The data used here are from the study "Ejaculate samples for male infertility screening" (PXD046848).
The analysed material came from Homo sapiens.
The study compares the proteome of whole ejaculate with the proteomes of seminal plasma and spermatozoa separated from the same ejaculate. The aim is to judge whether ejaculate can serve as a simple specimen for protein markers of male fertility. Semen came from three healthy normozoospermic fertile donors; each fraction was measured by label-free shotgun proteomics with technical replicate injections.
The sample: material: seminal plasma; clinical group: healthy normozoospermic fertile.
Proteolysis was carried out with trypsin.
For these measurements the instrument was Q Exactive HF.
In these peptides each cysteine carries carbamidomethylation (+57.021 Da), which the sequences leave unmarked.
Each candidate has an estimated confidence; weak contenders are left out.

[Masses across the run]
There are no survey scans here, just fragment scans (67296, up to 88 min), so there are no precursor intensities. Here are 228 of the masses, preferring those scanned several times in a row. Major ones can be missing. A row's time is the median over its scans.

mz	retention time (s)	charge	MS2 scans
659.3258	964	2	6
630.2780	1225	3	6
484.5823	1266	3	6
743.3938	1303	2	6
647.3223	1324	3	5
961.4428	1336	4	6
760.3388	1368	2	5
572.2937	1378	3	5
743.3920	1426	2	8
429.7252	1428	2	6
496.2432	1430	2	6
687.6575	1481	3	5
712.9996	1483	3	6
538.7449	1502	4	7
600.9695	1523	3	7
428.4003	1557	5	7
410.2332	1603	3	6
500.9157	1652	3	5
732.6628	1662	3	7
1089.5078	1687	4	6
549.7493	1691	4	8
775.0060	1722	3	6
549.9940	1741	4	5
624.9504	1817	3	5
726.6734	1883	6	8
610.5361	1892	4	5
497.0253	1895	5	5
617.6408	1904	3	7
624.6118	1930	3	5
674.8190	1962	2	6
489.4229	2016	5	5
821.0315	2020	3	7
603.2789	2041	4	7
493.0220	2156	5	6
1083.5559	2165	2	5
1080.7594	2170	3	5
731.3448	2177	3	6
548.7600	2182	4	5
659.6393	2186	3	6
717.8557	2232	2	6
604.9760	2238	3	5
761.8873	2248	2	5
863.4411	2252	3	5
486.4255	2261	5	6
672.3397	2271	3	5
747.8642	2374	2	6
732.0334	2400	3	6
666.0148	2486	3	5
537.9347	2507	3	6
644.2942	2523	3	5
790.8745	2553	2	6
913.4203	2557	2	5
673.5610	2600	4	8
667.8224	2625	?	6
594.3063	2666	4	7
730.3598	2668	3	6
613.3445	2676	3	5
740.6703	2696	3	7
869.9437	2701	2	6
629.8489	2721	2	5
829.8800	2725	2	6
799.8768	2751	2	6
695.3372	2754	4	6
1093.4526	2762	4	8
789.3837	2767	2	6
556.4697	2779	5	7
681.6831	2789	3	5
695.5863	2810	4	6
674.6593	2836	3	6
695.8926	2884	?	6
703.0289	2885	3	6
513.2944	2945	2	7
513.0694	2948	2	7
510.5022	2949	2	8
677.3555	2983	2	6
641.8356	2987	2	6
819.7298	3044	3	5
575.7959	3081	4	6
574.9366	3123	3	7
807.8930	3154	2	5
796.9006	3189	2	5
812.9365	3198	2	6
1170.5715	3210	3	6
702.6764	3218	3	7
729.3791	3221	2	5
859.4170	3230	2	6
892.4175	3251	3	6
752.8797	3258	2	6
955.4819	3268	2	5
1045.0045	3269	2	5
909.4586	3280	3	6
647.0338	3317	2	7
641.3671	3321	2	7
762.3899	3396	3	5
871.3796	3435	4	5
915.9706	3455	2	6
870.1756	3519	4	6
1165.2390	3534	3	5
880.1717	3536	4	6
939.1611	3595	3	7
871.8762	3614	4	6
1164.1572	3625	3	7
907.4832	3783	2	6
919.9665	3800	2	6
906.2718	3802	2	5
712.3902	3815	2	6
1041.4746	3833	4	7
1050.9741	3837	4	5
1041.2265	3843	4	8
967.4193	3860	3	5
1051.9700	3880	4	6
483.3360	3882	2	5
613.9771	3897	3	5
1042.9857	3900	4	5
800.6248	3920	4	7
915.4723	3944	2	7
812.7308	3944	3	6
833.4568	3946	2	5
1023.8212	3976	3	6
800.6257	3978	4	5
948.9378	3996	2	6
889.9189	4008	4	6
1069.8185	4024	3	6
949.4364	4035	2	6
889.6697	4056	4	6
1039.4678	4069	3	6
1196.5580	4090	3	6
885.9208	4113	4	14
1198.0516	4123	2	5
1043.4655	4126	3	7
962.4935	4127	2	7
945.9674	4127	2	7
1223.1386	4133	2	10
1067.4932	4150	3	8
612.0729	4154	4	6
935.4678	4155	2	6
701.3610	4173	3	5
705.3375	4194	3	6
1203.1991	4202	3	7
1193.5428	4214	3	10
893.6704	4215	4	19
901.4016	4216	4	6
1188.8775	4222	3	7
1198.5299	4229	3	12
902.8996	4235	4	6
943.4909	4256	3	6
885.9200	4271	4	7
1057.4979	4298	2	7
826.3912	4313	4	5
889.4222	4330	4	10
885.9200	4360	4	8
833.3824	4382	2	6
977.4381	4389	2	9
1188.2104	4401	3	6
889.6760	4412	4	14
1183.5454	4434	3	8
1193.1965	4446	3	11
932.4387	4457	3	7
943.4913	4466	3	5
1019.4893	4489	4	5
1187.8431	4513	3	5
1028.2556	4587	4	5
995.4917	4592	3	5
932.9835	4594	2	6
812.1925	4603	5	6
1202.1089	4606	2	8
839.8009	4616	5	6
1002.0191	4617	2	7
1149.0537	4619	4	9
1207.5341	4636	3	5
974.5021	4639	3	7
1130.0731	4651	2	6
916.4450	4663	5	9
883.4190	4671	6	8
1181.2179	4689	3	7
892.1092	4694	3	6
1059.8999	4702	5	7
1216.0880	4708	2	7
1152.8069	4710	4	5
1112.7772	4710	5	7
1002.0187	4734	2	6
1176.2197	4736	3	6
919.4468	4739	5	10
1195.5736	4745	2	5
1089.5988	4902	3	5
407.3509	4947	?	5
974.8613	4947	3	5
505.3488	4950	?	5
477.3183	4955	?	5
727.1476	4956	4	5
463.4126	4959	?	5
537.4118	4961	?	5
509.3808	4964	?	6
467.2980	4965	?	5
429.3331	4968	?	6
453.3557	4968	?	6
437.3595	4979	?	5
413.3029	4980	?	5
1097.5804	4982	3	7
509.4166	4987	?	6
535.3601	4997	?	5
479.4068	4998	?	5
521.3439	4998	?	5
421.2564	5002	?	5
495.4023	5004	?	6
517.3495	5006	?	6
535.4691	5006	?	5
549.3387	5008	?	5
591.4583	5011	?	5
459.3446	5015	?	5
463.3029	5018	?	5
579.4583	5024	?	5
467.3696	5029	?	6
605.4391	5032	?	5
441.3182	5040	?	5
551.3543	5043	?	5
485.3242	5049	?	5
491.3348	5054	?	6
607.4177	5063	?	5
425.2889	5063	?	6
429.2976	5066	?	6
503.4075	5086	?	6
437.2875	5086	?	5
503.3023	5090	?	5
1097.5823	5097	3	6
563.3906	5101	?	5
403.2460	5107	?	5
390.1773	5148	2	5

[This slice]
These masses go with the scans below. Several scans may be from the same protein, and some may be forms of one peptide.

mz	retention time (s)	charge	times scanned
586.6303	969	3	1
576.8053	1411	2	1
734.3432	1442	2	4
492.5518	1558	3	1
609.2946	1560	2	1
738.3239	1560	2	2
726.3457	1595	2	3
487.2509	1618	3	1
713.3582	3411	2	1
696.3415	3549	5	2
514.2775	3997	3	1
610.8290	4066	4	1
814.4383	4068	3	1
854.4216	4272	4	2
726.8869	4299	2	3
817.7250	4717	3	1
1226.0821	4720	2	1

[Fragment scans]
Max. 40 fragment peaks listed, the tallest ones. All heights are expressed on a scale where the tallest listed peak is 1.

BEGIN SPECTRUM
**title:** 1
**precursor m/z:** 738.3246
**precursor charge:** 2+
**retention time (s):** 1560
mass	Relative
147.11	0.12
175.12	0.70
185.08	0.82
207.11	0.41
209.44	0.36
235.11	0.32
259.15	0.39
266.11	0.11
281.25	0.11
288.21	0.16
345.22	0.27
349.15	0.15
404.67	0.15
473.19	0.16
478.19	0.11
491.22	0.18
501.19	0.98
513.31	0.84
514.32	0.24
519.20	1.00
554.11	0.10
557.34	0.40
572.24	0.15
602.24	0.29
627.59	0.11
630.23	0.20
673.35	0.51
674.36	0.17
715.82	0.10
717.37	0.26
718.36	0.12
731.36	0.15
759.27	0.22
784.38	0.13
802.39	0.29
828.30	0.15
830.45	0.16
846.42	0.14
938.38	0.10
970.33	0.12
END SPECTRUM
Sequence: AYLEEECPATLR, carrying an aluminium ion in place of three protons (+23.958 Da) at an undetermined site
How sure: 90%
Source protein: Zinc-alpha-2-glycoprotein (AZGP1, P25311)
Assigned peaks: 175.12 y1, 288.21 y2, 557.34 y5, 717.37 y6, 846.42 y7, 235.11 b2, 501.19 b4, 630.23 b5, 759.27 b6, 207.11 a2, 602.24 a5

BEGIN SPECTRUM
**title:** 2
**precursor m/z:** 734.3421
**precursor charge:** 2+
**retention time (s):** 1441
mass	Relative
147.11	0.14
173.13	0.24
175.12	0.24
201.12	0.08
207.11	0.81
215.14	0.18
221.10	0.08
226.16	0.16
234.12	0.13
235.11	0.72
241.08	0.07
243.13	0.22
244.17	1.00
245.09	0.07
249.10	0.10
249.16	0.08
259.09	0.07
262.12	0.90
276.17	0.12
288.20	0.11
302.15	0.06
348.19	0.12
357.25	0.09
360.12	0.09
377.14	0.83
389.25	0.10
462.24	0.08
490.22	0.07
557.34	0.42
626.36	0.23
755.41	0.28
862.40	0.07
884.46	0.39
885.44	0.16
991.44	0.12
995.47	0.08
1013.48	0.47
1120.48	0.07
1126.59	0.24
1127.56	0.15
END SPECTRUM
Sequence: not identified

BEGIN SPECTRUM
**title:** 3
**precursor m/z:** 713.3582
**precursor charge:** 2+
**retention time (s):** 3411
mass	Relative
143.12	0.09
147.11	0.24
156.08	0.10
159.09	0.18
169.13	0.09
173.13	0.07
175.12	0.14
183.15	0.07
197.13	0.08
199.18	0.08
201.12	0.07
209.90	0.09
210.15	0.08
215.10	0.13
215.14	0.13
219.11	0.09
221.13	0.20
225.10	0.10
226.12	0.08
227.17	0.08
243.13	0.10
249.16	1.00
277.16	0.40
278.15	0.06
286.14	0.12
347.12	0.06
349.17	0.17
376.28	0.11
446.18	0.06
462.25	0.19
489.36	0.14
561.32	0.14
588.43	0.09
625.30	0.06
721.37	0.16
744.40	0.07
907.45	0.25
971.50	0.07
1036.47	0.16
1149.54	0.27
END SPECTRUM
Sequence: YILEWCVLSDK
How sure: 99%
Source protein: Interleukin-6 receptor subunit beta (IL6ST, P40189)
Assigned peaks: 147.11 y1, 349.17 y3, 462.25 y4, 561.32 y5, 721.37 y6, 907.45 y7, 1036.47 y8, 277.16 b2, 249.16 a2, 173.13 int LS-CO, 199.18 int IL-CO, 201.12 int LS, 215.14 int LE-CO, 227.17 int IL, 243.13 int LE, 446.18 int WCV, 159.09 imm. W

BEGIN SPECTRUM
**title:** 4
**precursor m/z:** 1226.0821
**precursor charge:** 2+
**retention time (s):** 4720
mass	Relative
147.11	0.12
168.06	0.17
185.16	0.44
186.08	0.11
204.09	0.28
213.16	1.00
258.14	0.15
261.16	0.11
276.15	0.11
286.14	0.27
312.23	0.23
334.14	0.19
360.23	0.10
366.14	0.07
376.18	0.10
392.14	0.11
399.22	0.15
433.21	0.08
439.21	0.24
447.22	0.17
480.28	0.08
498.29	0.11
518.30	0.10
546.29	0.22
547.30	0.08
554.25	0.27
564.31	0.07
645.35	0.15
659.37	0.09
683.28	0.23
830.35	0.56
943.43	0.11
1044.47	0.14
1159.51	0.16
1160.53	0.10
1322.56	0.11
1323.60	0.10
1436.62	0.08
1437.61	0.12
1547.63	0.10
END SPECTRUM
Sequence: VLVADFLEQNYDTIFEDYEK
How sure: 99%
Source protein: Calcium-binding protein 39-like (CAB39L, Q9H9S4)
Assigned peaks: 147.11 y1, 276.15 y2, 439.21 y3, 554.25 y4, 683.28 y5, 830.35 y6, 943.43 y7, 1044.47 y8, 1159.51 y9, 1322.56 y10, 1436.62 y11, 213.16 b2, 312.23 b3, 498.29 b5, 645.35 b6, 258.14 y2-H2O, 1547.63 y12-NH3, 480.28 b5-H2O, 185.16 a2, 261.16 int FL, 286.14 int VAD, 334.14 int ADF, 376.18 int DFL, 392.14 int FED, 399.22 int LVAD, 433.21 int VADF, 447.22 int ADFL, 1437.61 y11 iso1

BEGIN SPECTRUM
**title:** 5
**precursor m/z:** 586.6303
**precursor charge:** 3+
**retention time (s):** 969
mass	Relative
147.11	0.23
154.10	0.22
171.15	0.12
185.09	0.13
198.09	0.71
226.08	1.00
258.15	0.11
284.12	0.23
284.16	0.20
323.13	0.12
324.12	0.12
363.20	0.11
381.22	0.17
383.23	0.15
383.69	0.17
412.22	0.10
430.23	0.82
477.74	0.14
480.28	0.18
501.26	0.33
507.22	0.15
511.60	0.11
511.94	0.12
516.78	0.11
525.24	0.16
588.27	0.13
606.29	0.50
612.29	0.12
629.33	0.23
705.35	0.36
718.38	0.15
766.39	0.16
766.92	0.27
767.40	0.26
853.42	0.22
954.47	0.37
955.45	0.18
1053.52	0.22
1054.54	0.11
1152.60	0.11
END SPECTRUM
Sequence: QD(-h2o)PPSVVVTSHQAPGEK
How sure: 85%
Competing matches: other [15%]
Source protein: Zinc-alpha-2-glycoprotein (AZGP1, P25311)
Assigned peaks: 147.11 y1, 430.23 y4, 501.26 y5, 629.33 y6, 766.39 y7, 383.69 y7^2, 853.42 y8, 954.47 y9, 477.74 y9^2, 1053.52 y10, 1152.60 y11, 718.38 y14^2, 766.92 y15^2, 226.08 b2, 323.13 b3, 507.22 b5, 606.29 b6, 705.35 b7, 258.15 y2-H2O, 412.22 y4-H2O, 612.29 y6-NH3, 588.27 b6-H2O, 198.09 a2, 185.09 int PS, 284.12 int PGE, 284.16 int PSV, 381.22 int PPSV, 383.23 int PSVV, 480.28 int PPSVV

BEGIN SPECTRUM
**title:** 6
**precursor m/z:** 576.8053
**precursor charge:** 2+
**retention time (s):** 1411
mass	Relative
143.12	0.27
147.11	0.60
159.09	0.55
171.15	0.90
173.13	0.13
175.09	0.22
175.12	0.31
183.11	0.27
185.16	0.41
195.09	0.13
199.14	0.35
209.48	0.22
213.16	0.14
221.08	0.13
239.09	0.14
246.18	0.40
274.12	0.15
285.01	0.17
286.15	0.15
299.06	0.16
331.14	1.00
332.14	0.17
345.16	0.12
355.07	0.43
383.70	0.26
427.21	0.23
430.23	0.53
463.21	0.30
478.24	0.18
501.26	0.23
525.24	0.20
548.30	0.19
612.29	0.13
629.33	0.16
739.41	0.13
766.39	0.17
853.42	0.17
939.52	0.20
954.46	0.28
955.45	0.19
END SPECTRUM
Compared with scan 5, the neutral mass is about 605.27 Da lighter. Shared peaks include that scan's y1, y4, y5, y6, y7, y7^2, y8 and y9.
Sequence: VVTSHQAPGEK
How sure: 99%
Source protein: Zinc-alpha-2-glycoprotein (AZGP1, P25311)
Assigned peaks: 147.11 y1, 430.23 y4, 501.26 y5, 629.33 y6, 766.39 y7, 383.70 y7^2, 853.42 y8, 427.21 y8^2, 954.46 y9, 199.14 b2, 612.29 y6-NH3, 171.15 a2

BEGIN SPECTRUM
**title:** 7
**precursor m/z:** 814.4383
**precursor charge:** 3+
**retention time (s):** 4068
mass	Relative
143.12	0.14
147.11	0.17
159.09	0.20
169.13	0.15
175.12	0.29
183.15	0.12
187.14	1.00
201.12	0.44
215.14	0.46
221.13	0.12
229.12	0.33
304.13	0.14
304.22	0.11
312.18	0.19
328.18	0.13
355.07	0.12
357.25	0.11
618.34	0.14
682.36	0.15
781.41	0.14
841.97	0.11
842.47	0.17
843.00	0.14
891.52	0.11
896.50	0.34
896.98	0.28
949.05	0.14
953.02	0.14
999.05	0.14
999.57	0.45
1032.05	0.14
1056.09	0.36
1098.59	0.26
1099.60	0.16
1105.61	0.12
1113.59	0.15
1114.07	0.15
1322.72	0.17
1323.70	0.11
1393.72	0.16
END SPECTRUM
Sequence: TLYSAIGIDLASHGFIVAAVEHR picked at isotope +1
How sure: 90%
Source protein: Platelet-activating factor acetylhydrolase (PLA2G7, Q13093)
Assigned peaks: 175.12 y1, 312.18 y2, 682.36 y6, 1098.59 y10, 618.34 y11^2, 1322.72 y12, 1393.72 y13, 953.02 y18^2, 1032.05 y20^2, 1113.59 y21^2, 215.14 b2, 187.14 a2

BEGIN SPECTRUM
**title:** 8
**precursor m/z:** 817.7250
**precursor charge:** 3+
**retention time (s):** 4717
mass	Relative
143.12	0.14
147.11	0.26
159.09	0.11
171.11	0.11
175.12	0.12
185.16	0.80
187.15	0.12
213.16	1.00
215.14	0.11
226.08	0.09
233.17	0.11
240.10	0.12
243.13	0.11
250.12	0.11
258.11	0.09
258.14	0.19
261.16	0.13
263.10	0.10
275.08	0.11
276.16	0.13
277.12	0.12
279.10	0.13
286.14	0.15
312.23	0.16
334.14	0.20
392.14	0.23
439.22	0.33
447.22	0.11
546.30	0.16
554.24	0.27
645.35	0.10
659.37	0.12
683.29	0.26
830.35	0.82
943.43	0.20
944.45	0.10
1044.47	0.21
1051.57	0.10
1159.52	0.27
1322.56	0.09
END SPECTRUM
Same neutral mass as scan 4, at another charge and at about the same time. Shared peaks include that scan's y3, y4, y5, y6, y7, y8, y9 and y10.
Sequence: VLVADFLEQNYDTIFEDYEK
How sure: 99%
Source protein: Calcium-binding protein 39-like (CAB39L, Q9H9S4)
Assigned peaks: 147.11 y1, 276.16 y2, 439.22 y3, 554.24 y4, 683.29 y5, 830.35 y6, 943.43 y7, 1044.47 y8, 1159.52 y9, 1322.56 y10, 213.16 b2, 312.23 b3, 645.35 b6, 258.14 y2-H2O, 185.16 a2, 143.12 int VA-CO, 171.11 int VA, 187.15 int TI-CO, 215.14 int TI, 233.17 int FL-CO, 240.10 int EQ-H2O, 243.13 int LE, 258.11 int EQ, 261.16 int FL, 263.10 int DF, 279.10 int YD, 286.14 int VAD, 334.14 int ADF, 392.14 int FED, 447.22 int ADFL

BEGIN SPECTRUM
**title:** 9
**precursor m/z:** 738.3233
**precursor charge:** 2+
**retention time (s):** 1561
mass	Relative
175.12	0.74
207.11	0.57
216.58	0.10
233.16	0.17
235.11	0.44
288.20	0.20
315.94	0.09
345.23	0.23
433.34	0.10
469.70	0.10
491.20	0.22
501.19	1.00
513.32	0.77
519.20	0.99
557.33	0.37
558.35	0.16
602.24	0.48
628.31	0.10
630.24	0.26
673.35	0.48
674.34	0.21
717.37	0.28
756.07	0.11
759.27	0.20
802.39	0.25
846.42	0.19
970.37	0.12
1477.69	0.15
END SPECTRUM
Same precursor as scan 1 and at about the same time. The peaks in common include scan 1's b2, b4, b6, y1, y2, y6 and y7.
Sequence: AYLEEECPATLR + an aluminium ion in place of three protons (+23.958 Da) (site open)
How sure: 90%
Source protein: Zinc-alpha-2-glycoprotein (AZGP1, P25311)
Assigned peaks: 175.12 y1, 288.20 y2, 717.37 y6, 846.42 y7, 235.11 b2, 501.19 b4, 630.24 b5, 759.27 b6, 207.11 a2, 602.24 a5

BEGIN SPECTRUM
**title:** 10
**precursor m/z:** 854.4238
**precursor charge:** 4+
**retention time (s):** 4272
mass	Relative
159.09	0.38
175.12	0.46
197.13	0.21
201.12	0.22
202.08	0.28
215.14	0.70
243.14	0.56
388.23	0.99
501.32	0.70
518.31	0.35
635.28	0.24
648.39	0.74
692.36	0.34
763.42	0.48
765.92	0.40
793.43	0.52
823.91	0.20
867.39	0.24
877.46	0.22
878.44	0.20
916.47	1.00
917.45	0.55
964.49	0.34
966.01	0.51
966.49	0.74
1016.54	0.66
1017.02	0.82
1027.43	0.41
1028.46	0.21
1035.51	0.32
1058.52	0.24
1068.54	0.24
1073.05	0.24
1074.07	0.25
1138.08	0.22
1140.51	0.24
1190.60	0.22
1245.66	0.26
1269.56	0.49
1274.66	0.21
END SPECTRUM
Sequence: LEDLQHMCLELTVWDREPLASNDFLGGVR picked at isotope +1
How sure: 98%
Source protein: Synaptotagmin-like protein 4 (SYTL4, Q96C24)
Assigned peaks: 175.12 y1, 388.23 y4, 501.32 y5, 648.39 y6, 763.42 y7, 877.46 y8, 964.49 y9, 1035.51 y10, 1245.66 y12, 765.92 y14^2, 916.47 y16^2, 1016.54 y18^2, 1073.05 y19^2, 243.14 b2, 867.39 b7, 1027.43 b8, 1140.51 b9, 1269.56 b10, 635.28 b10^2, 215.14 a2, 201.12 int TV, 202.08 int SN, 159.09 imm. W

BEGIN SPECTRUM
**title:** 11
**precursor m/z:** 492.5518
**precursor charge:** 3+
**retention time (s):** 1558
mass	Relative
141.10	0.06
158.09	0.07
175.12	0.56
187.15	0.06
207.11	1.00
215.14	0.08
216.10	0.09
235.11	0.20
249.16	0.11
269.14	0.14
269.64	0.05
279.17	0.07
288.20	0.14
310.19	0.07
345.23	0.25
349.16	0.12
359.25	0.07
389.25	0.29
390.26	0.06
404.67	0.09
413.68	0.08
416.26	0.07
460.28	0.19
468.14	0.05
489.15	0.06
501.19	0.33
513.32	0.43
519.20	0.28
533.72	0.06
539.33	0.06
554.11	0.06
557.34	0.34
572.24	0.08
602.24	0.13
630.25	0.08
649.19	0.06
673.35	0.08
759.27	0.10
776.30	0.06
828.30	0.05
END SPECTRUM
Same neutral mass as scan 1, at another charge and at about the same time. The peaks in common include scan 1's b2, b4, b6, y1, y2 and y5.
Sequence: AYLEEECPATLR + an aluminium ion in place of three protons (+23.958 Da) (site open)
How sure: 90%
Source protein: Zinc-alpha-2-glycoprotein (AZGP1, P25311)
Assigned peaks: 175.12 y1, 288.20 y2, 389.25 y3, 460.28 y4, 557.34 y5, 279.17 y5^2, 235.11 b2, 501.19 b4, 630.25 b5, 759.27 b6, 158.09 y1-NH3, 539.33 y5-H2O, 207.11 a2, 602.24 a5, 187.15 int TL-CO, 215.14 int TL

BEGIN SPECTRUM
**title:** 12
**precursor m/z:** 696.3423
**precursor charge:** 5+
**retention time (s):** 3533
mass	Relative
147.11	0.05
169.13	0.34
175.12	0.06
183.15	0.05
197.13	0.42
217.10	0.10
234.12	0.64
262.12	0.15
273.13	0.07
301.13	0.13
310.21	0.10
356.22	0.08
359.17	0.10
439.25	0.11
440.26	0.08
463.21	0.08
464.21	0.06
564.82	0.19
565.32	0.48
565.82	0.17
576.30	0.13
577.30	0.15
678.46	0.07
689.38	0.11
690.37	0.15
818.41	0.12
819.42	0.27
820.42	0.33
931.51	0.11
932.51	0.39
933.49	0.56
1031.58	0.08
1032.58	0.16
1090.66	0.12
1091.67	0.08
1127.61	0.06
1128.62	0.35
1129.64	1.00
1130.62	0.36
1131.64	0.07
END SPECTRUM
Sequence: FTSQLLDQGTSQCYDVLSSDVQKNALAACVR picked at isotope +3
How sure: 60%
Competing matches: other [40%]
Source protein: Dihydroxyacetone phosphate acyltransferase (GNPAT, O15228), if the peptide is right
Assigned peaks: 175.12 y1, 576.30 y5, 689.38 y6, 1130.62 y10, 565.82 y10^2, 464.21 b4, 577.30 b5, 690.37 b6

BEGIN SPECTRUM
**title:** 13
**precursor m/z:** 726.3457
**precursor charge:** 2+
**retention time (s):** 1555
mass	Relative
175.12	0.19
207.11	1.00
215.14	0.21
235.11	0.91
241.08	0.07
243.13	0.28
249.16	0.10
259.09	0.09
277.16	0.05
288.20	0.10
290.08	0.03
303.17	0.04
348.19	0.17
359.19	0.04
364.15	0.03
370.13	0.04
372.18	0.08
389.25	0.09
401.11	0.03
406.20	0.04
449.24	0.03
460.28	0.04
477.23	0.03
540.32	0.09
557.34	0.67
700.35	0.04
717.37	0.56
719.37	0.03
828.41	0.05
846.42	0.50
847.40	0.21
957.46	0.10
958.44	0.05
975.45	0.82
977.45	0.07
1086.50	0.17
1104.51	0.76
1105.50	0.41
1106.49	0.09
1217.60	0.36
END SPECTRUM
Compared with scan 9, the neutral mass is about 23.96 Da lighter. The peaks in common include that scan's b2, y1, y2, y6 and y7. Moved by the same mass: scan 9's b4 to 477.23.
Sequence: AYLEEECPATLR
How sure: 99%
Source protein: Zinc-alpha-2-glycoprotein (AZGP1, P25311)
Assigned peaks: 175.12 y1, 288.20 y2, 389.25 y3, 460.28 y4, 557.34 y5, 717.37 y6, 359.19 y6^2, 846.42 y7, 975.45 y8, 1104.51 y9, 1217.60 y10, 235.11 b2, 348.19 b3, 477.23 b4, 540.32 y5-NH3, 700.35 y6-NH3, 828.41 y7-H2O, 957.46 y8-H2O, 958.44 y8-NH3, 1086.50 y9-H2O, 207.11 a2, 449.24 a4, 215.14 int TL, 241.08 int EE-H2O, 243.13 int LE, 249.16 int YL-CO, 259.09 int EE, 277.16 int YL, 290.08 int EC, 372.18 int LEE, 406.20 int YLE

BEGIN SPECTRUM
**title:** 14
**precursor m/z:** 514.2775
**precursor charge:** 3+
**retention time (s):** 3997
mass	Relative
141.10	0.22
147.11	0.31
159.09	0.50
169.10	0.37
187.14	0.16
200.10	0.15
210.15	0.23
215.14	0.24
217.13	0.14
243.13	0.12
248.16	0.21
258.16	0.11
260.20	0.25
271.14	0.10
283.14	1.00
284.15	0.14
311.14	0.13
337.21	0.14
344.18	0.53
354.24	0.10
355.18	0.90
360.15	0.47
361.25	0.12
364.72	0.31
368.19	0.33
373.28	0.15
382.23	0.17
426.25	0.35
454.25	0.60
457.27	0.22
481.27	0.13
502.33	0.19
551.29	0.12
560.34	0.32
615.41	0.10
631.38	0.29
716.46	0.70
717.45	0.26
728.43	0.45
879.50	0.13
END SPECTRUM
Sequence: PAWVPFDPAAQITK
How sure: 99%
Source protein: Zinc-alpha-2-glycoprotein (AZGP1, P25311)
Assigned peaks: 147.11 y1, 248.16 y2, 361.25 y3, 560.34 y5, 631.38 y6, 728.43 y7, 364.72 y7^2, 169.10 b2, 355.18 b3, 454.25 b4, 551.29 b5, 141.10 a2, 426.25 a4, 187.14 int IT-CO, 200.10 int AQ, 215.14 int IT, 271.14 int AAQ, 368.19 int PAAQ, 481.27 int PAAQI, 159.09 imm. W

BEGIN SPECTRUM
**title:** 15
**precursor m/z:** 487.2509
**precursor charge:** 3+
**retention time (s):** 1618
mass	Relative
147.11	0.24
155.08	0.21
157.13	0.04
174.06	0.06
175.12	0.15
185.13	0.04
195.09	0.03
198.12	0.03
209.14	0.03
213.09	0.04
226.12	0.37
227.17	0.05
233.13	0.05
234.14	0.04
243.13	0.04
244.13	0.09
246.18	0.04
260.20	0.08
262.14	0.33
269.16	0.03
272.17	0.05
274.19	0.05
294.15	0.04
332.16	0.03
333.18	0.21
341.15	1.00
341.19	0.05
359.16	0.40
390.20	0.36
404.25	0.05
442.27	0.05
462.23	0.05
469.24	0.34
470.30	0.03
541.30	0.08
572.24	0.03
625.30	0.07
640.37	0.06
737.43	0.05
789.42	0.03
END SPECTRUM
Sequence: none found

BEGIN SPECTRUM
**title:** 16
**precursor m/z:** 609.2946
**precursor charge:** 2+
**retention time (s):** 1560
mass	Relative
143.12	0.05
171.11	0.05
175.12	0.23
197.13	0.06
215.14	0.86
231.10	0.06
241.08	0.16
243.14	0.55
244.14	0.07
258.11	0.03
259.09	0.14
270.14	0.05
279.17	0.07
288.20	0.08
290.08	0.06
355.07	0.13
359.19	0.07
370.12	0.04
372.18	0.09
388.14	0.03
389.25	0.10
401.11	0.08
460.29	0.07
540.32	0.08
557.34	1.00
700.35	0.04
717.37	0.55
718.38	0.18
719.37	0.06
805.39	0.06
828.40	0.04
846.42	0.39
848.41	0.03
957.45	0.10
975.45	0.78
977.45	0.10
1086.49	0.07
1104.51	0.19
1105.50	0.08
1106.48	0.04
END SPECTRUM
Compared with scan 13, the neutral mass is about 234.10 Da lighter. Shared peaks include scan 13's y3, y4, y5, y6, y6^2, y7, y8 and y9. Moved by the same mass: that scan's b4 to 243.14 (b2 here).
Sequence: LEEECPATLR
How sure: 99%
Source protein: Zinc-alpha-2-glycoprotein (AZGP1, P25311)
Assigned peaks: 175.12 y1, 288.20 y2, 389.25 y3, 460.29 y4, 557.34 y5, 279.17 y5^2, 717.37 y6, 359.19 y6^2, 846.42 y7, 975.45 y8, 1104.51 y9, 243.14 b2, 372.18 b3, 540.32 y5-NH3, 700.35 y6-NH3, 828.40 y7-H2O, 957.45 y8-H2O, 1086.49 y9-H2O, 215.14 a2, 231.10 int EE-CO, 241.08 int EE-H2O, 259.09 int EE, 270.14 int PAT, 290.08 int EC

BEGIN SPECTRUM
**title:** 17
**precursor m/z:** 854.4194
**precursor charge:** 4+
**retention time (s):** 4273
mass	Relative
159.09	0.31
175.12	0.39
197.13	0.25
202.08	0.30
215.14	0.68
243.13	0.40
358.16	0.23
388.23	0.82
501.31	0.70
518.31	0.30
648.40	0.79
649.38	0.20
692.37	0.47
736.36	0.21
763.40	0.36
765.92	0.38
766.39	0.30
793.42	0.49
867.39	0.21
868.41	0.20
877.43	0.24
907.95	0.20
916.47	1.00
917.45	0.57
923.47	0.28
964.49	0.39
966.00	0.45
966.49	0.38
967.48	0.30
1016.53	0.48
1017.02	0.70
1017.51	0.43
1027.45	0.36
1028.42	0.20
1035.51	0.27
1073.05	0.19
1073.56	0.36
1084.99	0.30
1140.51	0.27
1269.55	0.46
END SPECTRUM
Sequence: LEDLQHMCLELTVWDREPLASNDFLGGVR picked at isotope +1
How sure: 95%
Source protein: Synaptotagmin-like protein 4 (SYTL4, Q96C24)
Assigned peaks: 175.12 y1, 388.23 y4, 501.31 y5, 763.40 y7, 877.43 y8, 964.49 y9, 1035.51 y10, 916.47 y16^2, 966.00 y17^2, 1016.53 y18^2, 1073.05 y19^2, 243.13 b2, 358.16 b3, 736.36 b6, 867.39 b7, 1027.45 b8, 1140.51 b9, 1269.55 b10, 1084.99 b17^2, 1017.51 y10-H2O, 907.95 y16-NH3^2, 215.14 a2, 202.08 int SN, 159.09 imm. W, 1073.56 y19^2 iso1

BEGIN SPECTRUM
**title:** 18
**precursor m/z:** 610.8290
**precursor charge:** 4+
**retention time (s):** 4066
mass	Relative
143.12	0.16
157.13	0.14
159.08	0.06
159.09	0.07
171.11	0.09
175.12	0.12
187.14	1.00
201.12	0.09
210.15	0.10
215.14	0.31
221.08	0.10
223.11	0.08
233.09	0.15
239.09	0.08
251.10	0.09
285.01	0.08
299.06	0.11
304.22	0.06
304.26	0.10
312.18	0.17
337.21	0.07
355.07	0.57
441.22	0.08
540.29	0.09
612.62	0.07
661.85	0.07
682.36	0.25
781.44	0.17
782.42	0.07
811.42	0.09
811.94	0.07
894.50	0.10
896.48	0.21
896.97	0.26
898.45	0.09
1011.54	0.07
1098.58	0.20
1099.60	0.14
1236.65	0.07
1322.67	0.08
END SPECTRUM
Sequence: TLYSAIGIDLASHGFIVAAVEHR
How sure: 99%
Source protein: Platelet-activating factor acetylhydrolase (PLA2G7, Q13093)
Assigned peaks: 175.12 y1, 312.18 y2, 441.22 y3, 540.29 y4, 682.36 y6, 781.44 y7, 894.50 y8, 1098.58 y10, 661.85 y12^2, 811.42 y15^2, 896.48 y17^2, 215.14 b2, 187.14 a2, 143.12 int IG-CO, 159.08 int SA, 171.11 int IG, 223.11 int YS-CO, 233.09 int YS-H2O, 251.10 int YS, 896.97 y17^2 iso1

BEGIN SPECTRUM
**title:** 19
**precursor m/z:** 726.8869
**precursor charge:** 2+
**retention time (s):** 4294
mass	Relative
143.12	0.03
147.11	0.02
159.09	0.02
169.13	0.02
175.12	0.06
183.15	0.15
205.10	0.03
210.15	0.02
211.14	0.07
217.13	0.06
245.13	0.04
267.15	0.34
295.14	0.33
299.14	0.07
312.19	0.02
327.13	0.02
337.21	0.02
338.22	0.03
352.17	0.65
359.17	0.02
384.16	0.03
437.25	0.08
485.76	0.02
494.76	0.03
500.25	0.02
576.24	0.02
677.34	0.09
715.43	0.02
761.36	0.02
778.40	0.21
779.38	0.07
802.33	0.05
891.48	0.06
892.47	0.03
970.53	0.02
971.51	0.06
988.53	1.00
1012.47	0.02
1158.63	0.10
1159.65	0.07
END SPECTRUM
Sequence: FFGLPITGMLNSR
How sure: 99%
Source protein: Matrilysin (MMP7, P09237)
Assigned peaks: 175.12 y1, 677.34 y6, 778.40 y7, 891.48 y8, 988.53 y9, 494.76 y9^2, 1158.63 y11, 295.14 b2, 352.17 b3, 245.13 y2-NH3, 359.17 y3-NH3, 761.36 y7-NH3, 970.53 y9-H2O, 971.51 y9-NH3, 485.76 y9-H2O^2, 267.15 a2, 183.15 int LP-CO, 205.10 int FG, 211.14 int LP, 500.25 int PITGM

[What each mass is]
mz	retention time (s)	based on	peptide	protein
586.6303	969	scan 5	QD(-h2o)PPSVVVTSHQAPGEK	AZGP1
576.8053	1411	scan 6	VVTSHQAPGEK	AZGP1
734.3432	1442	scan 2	unlabelled	-
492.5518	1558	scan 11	AYLEEECPATLR and an aluminium ion in place of three protons (+23.958 Da), position not fixed by the fragments	AZGP1
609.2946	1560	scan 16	LEEECPATLR	AZGP1
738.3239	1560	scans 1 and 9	AYLEEECPATLR with an aluminium ion in place of three protons (+23.958 Da) (unlocalised)	AZGP1
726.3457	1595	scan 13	AYLEEECPATLR	AZGP1
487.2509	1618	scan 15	unlabelled	-
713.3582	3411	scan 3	YILEWCVLSDK	IL6ST
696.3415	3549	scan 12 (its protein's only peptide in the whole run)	FTSQLLDQGTSQCYDVLSSDVQKNALAACVR picked at isotope +3 (uncertain)	GNPAT, if the peptide is right (rests on one peptide)
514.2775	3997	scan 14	PAWVPFDPAAQITK	AZGP1
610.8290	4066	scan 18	TLYSAIGIDLASHGFIVAAVEHR	PLA2G7
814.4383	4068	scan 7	TLYSAIGIDLASHGFIVAAVEHR picked at isotope +1	PLA2G7
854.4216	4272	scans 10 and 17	LEDLQHMCLELTVWDREPLASNDFLGGVR picked at isotope +1	SYTL4
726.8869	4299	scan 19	FFGLPITGMLNSR	MMP7
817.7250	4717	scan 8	VLVADFLEQNYDTIFEDYEK	CAB39L
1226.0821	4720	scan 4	VLVADFLEQNYDTIFEDYEK	CAB39L

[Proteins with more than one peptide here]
- Scans 1, 5, 6, 9, 11, 13, 14 and 16: 5 peptides of Zinc-alpha-2-glycoprotein (AZGP1, P25311). These scans cover residues 152-165, 180-191 and 204-220 of its 298 residues.